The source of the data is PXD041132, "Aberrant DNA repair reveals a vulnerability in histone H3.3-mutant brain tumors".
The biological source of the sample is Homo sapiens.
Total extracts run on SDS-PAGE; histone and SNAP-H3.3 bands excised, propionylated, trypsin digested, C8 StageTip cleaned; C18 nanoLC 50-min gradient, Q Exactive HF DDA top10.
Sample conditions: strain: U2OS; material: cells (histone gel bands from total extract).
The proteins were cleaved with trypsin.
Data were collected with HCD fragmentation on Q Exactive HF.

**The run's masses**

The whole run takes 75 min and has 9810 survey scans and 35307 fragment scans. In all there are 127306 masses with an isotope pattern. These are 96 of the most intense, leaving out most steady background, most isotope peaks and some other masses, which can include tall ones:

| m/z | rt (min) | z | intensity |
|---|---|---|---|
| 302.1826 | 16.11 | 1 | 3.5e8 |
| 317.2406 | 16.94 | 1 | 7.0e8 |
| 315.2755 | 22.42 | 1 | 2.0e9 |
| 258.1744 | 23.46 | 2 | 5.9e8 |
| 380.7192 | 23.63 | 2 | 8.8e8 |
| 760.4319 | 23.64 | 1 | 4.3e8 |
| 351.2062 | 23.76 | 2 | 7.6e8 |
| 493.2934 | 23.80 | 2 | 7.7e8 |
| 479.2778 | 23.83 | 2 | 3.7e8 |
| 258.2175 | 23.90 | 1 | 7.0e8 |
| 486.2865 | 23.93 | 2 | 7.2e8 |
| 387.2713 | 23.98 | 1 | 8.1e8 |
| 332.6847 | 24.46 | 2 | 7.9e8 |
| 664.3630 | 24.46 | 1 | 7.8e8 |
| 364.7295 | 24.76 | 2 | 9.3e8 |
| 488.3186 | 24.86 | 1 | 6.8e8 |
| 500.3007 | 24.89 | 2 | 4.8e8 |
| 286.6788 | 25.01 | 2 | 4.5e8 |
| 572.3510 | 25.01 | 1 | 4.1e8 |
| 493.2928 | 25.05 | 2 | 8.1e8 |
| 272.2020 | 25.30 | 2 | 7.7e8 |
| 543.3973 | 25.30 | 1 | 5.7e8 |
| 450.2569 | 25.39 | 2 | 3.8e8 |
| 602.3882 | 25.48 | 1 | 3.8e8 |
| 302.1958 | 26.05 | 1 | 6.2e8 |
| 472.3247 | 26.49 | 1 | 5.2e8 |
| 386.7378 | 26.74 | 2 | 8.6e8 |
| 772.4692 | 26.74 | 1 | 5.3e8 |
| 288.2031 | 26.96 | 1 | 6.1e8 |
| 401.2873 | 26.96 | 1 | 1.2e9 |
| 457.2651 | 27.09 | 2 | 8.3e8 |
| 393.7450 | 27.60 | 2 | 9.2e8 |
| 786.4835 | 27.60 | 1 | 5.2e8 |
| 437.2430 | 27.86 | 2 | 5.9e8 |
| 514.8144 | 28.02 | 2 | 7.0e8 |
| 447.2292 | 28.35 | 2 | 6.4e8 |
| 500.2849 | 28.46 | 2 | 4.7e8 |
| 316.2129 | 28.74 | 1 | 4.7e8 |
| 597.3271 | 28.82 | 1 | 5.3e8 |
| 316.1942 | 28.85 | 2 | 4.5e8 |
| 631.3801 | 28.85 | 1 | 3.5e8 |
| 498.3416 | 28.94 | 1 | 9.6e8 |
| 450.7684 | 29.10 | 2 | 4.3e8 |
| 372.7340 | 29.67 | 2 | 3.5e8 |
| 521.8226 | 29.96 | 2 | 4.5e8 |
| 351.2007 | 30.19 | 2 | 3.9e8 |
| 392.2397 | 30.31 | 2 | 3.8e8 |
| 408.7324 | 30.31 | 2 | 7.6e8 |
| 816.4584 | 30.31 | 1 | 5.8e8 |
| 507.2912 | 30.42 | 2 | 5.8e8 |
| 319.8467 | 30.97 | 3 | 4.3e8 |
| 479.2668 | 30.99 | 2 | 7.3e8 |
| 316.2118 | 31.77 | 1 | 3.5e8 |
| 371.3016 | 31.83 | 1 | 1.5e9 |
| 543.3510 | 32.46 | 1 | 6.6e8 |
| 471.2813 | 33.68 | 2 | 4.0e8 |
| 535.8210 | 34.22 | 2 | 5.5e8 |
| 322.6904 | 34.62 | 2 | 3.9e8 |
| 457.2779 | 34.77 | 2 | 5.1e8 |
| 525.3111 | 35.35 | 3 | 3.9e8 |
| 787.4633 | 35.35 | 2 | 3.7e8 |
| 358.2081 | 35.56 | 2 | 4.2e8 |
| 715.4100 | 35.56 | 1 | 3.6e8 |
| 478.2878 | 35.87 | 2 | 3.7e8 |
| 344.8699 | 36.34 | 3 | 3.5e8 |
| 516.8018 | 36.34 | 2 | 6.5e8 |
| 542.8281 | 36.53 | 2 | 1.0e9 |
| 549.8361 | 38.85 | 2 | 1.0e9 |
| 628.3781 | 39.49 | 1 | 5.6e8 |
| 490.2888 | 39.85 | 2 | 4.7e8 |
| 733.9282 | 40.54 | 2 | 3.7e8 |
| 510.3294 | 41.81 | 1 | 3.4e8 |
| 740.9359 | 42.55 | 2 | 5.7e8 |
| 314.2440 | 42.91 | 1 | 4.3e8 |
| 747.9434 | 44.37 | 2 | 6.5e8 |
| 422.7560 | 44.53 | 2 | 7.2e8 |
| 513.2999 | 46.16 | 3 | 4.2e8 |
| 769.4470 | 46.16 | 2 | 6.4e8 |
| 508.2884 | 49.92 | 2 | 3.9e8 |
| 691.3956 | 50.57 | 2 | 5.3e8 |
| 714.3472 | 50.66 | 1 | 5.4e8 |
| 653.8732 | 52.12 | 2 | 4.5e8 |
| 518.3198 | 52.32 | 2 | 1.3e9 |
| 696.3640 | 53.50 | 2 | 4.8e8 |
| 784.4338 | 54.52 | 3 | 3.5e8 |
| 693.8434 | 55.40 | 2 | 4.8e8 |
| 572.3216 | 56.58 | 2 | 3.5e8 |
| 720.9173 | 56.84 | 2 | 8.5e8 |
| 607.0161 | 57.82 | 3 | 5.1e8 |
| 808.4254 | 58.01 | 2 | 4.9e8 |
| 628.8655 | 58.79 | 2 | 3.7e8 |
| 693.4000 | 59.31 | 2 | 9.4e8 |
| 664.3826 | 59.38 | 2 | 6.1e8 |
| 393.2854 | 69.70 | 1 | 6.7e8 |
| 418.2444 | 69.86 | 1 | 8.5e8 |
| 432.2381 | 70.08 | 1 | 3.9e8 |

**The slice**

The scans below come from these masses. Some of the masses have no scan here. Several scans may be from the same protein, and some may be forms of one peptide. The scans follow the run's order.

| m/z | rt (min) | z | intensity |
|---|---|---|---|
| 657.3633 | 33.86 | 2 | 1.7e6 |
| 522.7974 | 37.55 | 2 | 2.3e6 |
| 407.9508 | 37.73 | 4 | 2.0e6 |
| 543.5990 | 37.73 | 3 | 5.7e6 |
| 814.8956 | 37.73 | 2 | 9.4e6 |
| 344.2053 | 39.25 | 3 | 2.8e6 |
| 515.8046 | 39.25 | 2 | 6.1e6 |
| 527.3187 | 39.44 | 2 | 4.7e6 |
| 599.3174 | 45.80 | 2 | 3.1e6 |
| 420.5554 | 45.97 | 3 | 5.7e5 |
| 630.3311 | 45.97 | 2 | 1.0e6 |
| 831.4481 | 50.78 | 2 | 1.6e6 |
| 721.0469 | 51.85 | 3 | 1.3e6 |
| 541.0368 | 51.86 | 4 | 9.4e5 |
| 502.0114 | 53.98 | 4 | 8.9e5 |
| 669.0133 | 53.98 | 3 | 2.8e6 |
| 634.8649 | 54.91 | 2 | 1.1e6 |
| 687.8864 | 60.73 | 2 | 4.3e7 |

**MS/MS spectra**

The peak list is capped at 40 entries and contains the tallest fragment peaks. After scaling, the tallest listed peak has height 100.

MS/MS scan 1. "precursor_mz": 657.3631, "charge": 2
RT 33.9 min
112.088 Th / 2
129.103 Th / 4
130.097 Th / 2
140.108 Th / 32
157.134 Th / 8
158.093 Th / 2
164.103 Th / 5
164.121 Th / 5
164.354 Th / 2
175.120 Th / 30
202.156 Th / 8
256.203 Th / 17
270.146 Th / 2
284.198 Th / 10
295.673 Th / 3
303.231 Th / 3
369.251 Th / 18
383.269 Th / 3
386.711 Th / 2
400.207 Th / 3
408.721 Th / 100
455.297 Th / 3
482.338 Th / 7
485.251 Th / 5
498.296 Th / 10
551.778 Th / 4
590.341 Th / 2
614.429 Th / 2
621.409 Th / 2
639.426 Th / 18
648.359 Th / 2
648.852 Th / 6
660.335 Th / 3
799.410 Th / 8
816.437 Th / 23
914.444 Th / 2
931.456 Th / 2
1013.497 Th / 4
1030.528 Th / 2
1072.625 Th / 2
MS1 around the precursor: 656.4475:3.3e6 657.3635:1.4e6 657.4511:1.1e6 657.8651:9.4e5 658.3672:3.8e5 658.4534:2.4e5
Peaks accounted for: y1 +R 175.120, y5 590.341, y5²⁺ 295.673, y7 +PE 816.437, y7²⁺ 408.721, y8 +D 931.456, y9 +V 1030.528, b2 +K[Propionyl]V 284.198, b3 +V 383.269, b4 +D 498.296, y1-NH3 158.093, y7-NH3 799.410, y7-NH3²⁺ 400.207, y8-NH3 914.444, y9-NH3 1013.497, a1 157.134, a2 256.203, precursor-H2O²⁺ 648.359, precursor-NH3²⁺ 648.852, imm(R-NH3) 112.088
Ranking:
1. K[Propionyl]VVDPETGRTR, fair
2. [Propionyl]-KVVDPETGRTR, speculative

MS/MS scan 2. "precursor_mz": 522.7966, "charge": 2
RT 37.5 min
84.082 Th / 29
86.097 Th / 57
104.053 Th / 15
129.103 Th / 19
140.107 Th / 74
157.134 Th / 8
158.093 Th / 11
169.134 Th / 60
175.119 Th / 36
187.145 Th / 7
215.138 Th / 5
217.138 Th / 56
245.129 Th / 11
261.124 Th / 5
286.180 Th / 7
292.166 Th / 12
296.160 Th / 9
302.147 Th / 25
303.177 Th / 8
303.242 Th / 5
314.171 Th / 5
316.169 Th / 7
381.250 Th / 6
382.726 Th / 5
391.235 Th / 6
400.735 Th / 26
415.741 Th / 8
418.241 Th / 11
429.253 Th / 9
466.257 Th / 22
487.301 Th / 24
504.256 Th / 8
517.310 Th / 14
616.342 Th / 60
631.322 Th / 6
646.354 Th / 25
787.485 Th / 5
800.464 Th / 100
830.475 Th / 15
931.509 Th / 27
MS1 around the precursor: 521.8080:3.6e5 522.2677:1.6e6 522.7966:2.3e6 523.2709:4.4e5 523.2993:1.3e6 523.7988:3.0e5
Peaks accounted for: y1 +R 175.119, y2 +Q 303.177, y3 +K[Propionyl] 487.301, y4 +E 616.342, y5 +K[Propionyl] 800.464, y5²⁺ 400.735, y6 +M 931.509, y6²⁺ 466.257, b2 +LM 245.129, b3 +K[Propionyl] 429.253, y1-NH3 158.093, a2 217.138, internal-K[Propionyl]E-H2O 296.160, internal-K[Propionyl]E 314.171, internal-MK[Propionyl] 316.169, imm(L/I) 86.097, imm(M) 104.053
Ranking:
1. LMK[Propionyl]EK[Propionyl]QR, good

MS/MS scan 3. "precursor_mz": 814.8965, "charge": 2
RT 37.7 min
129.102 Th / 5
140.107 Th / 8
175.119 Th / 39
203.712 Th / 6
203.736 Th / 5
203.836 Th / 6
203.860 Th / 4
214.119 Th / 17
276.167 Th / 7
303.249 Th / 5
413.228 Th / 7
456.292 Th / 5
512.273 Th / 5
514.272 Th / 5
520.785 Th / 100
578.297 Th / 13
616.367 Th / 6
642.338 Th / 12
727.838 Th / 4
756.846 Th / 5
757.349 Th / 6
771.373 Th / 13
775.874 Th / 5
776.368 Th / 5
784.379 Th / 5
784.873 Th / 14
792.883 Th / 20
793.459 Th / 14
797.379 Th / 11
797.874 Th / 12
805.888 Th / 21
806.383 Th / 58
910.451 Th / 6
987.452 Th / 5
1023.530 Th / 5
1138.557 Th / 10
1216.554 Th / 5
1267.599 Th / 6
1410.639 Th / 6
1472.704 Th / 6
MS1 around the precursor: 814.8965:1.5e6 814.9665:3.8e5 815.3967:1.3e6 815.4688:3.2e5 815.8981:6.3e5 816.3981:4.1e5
Peaks accounted for: y1 +R 175.119, y2 +T 276.167, y3 +H 413.228, y4 +T 514.272, y5 +Q 642.338, y6 +E 771.373, y8²⁺ +LR 520.785, y9²⁺ +D 578.297, b2 +VN 214.119, b8 987.452, b10 +QT 1216.554, b12²⁺ +HT 727.838, y7-NH3 910.451, y8-NH3 1023.530, y8-NH3²⁺ 512.273, y9-NH3 1138.557, y10-NH3 1267.599, y12-NH3²⁺ 756.846, precursor-H2O²⁺ 805.888, precursor-NH3²⁺ 806.383, y12-NH3²⁺+i 757.349
Ranking:
1. VNMEDLREQTHTR, firm

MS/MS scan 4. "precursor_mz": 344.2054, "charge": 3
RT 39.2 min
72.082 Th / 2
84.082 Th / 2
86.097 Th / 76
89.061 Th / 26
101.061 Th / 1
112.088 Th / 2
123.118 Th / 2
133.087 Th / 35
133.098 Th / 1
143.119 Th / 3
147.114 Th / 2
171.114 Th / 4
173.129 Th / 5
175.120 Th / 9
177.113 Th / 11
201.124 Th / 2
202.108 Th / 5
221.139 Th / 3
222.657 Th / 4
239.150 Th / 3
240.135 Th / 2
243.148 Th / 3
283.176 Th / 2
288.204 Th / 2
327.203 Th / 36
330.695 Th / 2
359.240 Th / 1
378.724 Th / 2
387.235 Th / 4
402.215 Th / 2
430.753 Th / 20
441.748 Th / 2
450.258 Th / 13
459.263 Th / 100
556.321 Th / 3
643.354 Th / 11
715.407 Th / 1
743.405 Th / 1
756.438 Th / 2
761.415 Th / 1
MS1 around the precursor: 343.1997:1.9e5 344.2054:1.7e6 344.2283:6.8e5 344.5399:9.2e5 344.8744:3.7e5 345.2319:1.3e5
Peaks accounted for: y1 +R 175.120, y2 +L 288.204, y3²⁺ +R 222.657, y5²⁺ +SE 330.695, y6²⁺ +L 387.235, y7²⁺ +S 430.753, y8²⁺ +G 459.263, b2 +LG 171.114, b7 743.405, y4-NH3 556.321, y5-NH3 643.354, y6-NH3 756.438, y6-NH3²⁺ 378.724, y8-H2O²⁺ 450.258, b3-H2O 240.135, a2 143.119, internal-SL-CO 173.129, internal-SL 201.124, imm(L/I) 86.097, imm(R-NH3) 112.088
Ranking:
1. LGSLSERLR, firm

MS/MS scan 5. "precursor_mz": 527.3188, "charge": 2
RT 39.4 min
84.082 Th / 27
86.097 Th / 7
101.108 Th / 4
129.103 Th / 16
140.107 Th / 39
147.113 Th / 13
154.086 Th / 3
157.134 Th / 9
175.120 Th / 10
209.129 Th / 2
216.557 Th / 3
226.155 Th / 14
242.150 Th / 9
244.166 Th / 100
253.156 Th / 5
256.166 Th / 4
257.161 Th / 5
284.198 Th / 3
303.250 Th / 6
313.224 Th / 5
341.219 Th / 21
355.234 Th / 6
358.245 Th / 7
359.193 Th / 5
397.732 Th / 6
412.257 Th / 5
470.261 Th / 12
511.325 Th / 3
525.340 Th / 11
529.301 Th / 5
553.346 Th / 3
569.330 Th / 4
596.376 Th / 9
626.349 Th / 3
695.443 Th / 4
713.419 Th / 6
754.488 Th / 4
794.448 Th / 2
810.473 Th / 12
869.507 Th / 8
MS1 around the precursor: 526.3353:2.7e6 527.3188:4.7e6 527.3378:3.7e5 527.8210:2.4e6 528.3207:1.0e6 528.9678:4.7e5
Peaks accounted for: y1 +K 147.113, y2 +P 244.166, y3 +D 359.193, y5 +AV 529.301, y6 +K[Propionyl] 713.419, y8 +GV 869.507, b2 +[Propionyl]-KG 242.150, b3 +V 341.219, b4 +K[Propionyl] 525.340, b5 +A 596.376, b6 +V 695.443, b7 +D 810.473, y1-H2O 129.103, y2-H2O 226.155, a1 157.134, a3 313.224, internal-K[Propionyl]A 256.166, internal-VK[Propionyl] 284.198, internal-VK[Propionyl]A 355.234, internal-GVK[Propionyl]A 412.257, internal-K[Propionyl]AVD 470.261, imm(K-NH3) 84.082, imm(K) 101.108
Ranking:
1. [Propionyl]-KGVK[Propionyl]AVDPK, tentative
2. K[Propionyl]GVK[Propionyl]AVDPK, tentative

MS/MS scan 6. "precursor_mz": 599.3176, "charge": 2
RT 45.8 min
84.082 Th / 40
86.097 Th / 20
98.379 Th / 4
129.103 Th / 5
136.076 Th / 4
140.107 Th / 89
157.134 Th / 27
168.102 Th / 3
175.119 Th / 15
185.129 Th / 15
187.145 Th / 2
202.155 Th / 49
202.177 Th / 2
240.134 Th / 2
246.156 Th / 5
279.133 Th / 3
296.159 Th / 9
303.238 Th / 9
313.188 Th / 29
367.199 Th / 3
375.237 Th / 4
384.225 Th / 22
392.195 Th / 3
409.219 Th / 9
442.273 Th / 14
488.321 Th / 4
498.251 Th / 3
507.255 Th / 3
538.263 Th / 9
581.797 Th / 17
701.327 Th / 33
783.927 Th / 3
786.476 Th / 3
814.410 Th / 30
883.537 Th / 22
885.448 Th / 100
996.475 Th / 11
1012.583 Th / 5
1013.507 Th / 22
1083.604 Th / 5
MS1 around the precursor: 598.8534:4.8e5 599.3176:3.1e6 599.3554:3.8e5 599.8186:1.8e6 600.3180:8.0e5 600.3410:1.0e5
Peaks accounted for: y1 +R 175.119, y2 +A 246.156, y3 +Y 409.219, y4 +E 538.263, y5 +Y 701.327, y6 +L 814.410, y7 +A 885.448, y8 +Q 1013.507, y8²⁺ 507.255, b1 +[Propionyl]-K 185.129, b2 +Q 313.188, b3 +A 384.225, y3-NH3 392.195, y8-NH3 996.475, y8-H2O²⁺ 498.251, b2-NH3 296.159, b3-NH3 367.199, a1 157.134, imm(K-NH3) 84.082, imm(L/I) 86.097, imm(Y) 136.076
Ranking:
1. [Propionyl]-KQALYEYAR, tentative
2. K[Propionyl]QALYEYAR, speculative

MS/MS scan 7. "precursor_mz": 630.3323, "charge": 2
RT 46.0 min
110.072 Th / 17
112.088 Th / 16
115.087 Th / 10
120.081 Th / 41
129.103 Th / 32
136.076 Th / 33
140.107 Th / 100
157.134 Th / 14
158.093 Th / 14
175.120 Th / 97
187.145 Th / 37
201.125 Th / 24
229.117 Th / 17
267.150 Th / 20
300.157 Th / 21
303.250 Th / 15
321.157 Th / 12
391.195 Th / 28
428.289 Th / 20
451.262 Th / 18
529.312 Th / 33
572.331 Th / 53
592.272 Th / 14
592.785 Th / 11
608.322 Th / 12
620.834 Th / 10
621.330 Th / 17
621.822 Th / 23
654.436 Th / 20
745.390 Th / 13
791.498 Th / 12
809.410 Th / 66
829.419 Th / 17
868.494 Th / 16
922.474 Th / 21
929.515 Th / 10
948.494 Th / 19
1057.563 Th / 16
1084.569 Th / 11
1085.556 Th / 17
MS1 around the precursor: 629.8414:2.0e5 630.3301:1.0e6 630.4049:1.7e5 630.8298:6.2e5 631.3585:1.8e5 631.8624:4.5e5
Peaks accounted for: y1 +R 175.120, y3 +LY 451.262, y7 809.410, b8 922.474, b9 +Y 1085.556, y1-NH3 158.093, y2-NH3 321.157, y8-NH3 948.494, a2 267.150, precursor-H2O²⁺ 621.330, precursor-NH3²⁺ 621.822, imm(R-NH3) 112.088, imm(F) 120.081, imm(Y) 136.076
Ranking:
1. FFRGATELYR, good

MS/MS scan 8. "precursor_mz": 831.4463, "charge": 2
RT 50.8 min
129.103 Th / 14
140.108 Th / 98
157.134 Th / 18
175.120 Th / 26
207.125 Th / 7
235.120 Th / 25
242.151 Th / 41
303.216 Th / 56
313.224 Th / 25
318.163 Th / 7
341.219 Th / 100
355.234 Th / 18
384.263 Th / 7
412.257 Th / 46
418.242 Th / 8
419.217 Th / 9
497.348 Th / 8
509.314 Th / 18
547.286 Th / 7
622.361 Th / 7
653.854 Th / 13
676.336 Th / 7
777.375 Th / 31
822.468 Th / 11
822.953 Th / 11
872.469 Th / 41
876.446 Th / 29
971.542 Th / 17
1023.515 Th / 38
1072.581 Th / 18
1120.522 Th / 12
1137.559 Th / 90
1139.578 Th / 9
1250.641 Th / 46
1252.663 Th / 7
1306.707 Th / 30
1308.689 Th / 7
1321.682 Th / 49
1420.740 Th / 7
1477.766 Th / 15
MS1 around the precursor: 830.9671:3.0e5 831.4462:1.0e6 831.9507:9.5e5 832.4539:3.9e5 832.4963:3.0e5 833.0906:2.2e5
Peaks accounted for: y1 +R 175.120, y2 +K 303.216, y3 +D 418.242, y4 +E 547.286, y6 +TE 777.375, y7 +V 876.446, y8 +F 1023.515, y9 +N 1137.559, y10 +I 1250.641, y11 +A 1321.682, y12 +V 1420.740, y13 +G 1477.766, b2 +K[Propionyl]G 242.151, b3 +V 341.219, b4 +A 412.257, y9-NH3 1120.522, b6-NH3 622.361, a1 157.134, a3 313.224, a4 384.263
Ranking:
1. K[Propionyl]GVAINFVTEEDKR, fair
2. [Propionyl]-KGVAINFVTEEDKR, speculative

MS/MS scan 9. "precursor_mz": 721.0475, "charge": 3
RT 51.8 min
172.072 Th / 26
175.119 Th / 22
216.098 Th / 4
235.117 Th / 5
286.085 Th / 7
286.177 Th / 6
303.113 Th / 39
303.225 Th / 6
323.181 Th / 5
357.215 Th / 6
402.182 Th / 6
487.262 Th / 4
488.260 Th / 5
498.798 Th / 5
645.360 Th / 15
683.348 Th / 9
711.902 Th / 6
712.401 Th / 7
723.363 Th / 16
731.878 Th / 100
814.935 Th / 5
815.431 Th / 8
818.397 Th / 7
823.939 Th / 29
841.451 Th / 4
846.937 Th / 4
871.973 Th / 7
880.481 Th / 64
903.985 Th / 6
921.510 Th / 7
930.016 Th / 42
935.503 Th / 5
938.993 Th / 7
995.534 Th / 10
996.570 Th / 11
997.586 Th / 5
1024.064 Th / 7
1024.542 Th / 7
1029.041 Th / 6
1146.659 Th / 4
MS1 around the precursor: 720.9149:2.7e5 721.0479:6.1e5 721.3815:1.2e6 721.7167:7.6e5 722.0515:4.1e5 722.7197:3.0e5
Peaks accounted for: y1 +R 175.119, y4 +WQR 645.360, y4²⁺ 323.181, y9²⁺ 683.348, y10²⁺ +P 731.878, y11²⁺ +K[Propionyl] 823.939, y12²⁺ +L 880.481, y13²⁺ +V 930.016, y14²⁺ +M 995.534, b2 +NG 172.072, b3 +M 303.113, b4 +V 402.182, y10-NH3²⁺ 723.363, y11-H2O²⁺ 814.935, y11-NH3²⁺ 815.431, y12-NH3²⁺ 871.973, y13-NH3²⁺ 921.510, b3-NH3 286.085, internal-PHFHK[Propionyl]D 818.397
Ranking:
1. NGMVLK[Propionyl]PHFHK[Propionyl]DWQRR, good

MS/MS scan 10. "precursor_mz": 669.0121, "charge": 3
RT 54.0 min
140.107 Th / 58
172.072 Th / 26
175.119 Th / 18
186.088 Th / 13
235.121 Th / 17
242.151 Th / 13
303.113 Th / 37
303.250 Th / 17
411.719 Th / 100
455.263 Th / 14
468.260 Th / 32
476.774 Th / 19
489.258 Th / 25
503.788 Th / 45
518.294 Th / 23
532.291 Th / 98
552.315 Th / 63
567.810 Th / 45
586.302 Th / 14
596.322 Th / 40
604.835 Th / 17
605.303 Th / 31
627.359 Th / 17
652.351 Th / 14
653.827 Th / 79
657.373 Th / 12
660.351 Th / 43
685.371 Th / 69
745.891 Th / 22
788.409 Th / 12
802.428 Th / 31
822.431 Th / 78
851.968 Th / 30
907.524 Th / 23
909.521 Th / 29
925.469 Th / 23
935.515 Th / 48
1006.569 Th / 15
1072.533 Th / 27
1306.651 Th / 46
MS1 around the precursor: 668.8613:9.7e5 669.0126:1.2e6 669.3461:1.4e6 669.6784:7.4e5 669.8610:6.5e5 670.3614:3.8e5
Compared with scan 9, the neutral mass is about 156.11 Da lighter. The peaks in common include that scan's b2, b3 and y1. Moved by the same mass, divided by the ion's charge: scan 9's y4 to 489.258 (y3 here), y9²⁺ to 605.303 (y8²⁺ here), y10²⁺ to 653.827 (y9²⁺ here), y11²⁺ to 745.891 (y10²⁺ here), y12²⁺ to 802.428 (y11²⁺ here).
Peaks accounted for: y1 +R 175.119, y3 +WQ 489.258, y5 +K[Propionyl]D 788.409, y6 +H 925.469, y7 +F 1072.533, y8²⁺ +H 605.303, y9 +P 1306.651, y9²⁺ 653.827, y10²⁺ +K[Propionyl] 745.891, y11²⁺ +L 802.428, y12²⁺ +V 851.968, b2 +NG 172.072, b3 +M 303.113
Ranking:
1. NGMVLK[Propionyl]PHFHK[Propionyl]DWQR, good

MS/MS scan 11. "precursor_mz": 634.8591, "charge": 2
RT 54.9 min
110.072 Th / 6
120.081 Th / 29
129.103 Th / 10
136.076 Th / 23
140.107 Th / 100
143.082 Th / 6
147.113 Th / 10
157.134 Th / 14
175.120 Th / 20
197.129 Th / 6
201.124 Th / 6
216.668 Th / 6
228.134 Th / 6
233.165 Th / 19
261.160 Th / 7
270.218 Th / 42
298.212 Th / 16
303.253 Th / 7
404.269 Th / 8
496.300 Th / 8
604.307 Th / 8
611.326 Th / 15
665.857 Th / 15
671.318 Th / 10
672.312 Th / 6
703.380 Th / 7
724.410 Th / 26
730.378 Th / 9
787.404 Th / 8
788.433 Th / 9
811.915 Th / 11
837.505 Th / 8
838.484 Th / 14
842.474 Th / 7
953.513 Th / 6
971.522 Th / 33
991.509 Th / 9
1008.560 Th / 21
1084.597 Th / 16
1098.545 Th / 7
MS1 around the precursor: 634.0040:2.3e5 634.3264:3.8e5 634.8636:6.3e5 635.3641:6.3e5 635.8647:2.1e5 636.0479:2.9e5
Peaks accounted for: y1 +R 175.120, y3 +K[Propionyl]H 496.300, y4 +D 611.326, y5 +L 724.410, y8 +GNI 1008.560, b2 +LF 261.160, a2 233.165, imm(H) 110.072, imm(F) 120.081
Ranking:
1. LFGNILDK[Propionyl]HR, good

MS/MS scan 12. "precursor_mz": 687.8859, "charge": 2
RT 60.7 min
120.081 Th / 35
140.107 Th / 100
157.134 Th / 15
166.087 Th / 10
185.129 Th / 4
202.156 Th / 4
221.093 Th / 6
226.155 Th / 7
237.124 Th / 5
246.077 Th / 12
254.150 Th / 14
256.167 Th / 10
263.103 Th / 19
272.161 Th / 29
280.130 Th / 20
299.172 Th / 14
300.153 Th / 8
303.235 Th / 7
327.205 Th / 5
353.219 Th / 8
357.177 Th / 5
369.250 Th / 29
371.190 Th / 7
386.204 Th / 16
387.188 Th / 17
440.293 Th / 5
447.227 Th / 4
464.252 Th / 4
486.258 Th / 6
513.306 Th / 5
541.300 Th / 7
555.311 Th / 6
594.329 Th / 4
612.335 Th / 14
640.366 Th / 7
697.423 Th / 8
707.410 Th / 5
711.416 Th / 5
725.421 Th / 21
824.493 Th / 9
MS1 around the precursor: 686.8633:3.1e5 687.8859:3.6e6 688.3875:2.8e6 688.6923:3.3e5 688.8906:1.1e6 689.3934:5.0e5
Peaks accounted for: y1 +F 166.087, y2 +N 280.130, y3 +K[Propionyl] 464.252, b2 +LA 185.129, b3 +K[Propionyl] 369.250, b4 +A 440.293, b5 +D 555.311, b6 +G 612.335, b7 +I 725.421, b8 +V 824.493, y2-NH3 263.103, y3-NH3 447.227, b6-H2O 594.329, b7-H2O 707.410, a2 157.134, a7 697.423, internal-AK[Propionyl]A 327.205, internal-ADGI 357.177, internal-SK[Propionyl]N 386.204, imm(F) 120.081
Ranking:
1. LAK[Propionyl]ADGIVSK[Propionyl]NF, good

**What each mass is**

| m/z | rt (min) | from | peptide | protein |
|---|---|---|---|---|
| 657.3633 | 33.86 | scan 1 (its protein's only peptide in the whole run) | K[Propionyl]VVDPETGRTR (site uncertain) | ARL6IP4 (rests on one peptide) |
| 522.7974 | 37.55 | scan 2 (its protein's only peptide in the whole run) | LMK[Propionyl]EK[Propionyl]QR | ZNF830 (rests on one peptide) |
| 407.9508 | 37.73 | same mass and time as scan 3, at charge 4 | VNMEDLREQTHTR | SEPTIN11 (or a close relative) |
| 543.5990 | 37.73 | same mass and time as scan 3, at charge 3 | VNMEDLREQTHTR | SEPTIN11 (or a close relative) |
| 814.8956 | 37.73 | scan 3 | VNMEDLREQTHTR | SEPTIN11 (or a close relative) |
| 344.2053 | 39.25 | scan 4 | LGSLSERLR | PLIN3 |
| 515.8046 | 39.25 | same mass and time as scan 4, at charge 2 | LGSLSERLR | PLIN3 |
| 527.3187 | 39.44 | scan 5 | [Propionyl]-KGVK[Propionyl]AVDPK (site uncertain) | SHMT2 |
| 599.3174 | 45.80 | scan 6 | [Propionyl]-KQALYEYAR (site uncertain) | AUP1 |
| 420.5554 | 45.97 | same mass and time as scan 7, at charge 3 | FFRGATELYR | HS2ST1 |
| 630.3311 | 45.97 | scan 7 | FFRGATELYR | HS2ST1 |
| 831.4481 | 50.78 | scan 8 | K[Propionyl]GVAINFVTEEDKR (site uncertain) | EIF4A2 |
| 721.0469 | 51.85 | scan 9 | NGMVLK[Propionyl]PHFHK[Propionyl]DWQRR | RPL13 |
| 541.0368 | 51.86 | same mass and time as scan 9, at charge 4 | NGMVLK[Propionyl]PHFHK[Propionyl]DWQRR | RPL13 |
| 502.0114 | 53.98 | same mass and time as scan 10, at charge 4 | NGMVLK[Propionyl]PHFHK[Propionyl]DWQR | RPL13 |
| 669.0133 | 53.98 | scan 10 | NGMVLK[Propionyl]PHFHK[Propionyl]DWQR | RPL13 |
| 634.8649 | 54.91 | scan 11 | LFGNILDK[Propionyl]HR | DNMT1 |
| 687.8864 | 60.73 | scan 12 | LAK[Propionyl]ADGIVSK[Propionyl]NF | RPS21 |

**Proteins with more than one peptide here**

- Scans 9 and 10: 2 peptides of Large ribosomal subunit protein eL13 (RPL13, P26373). These scans cover residues 6-21 of its 211 residues.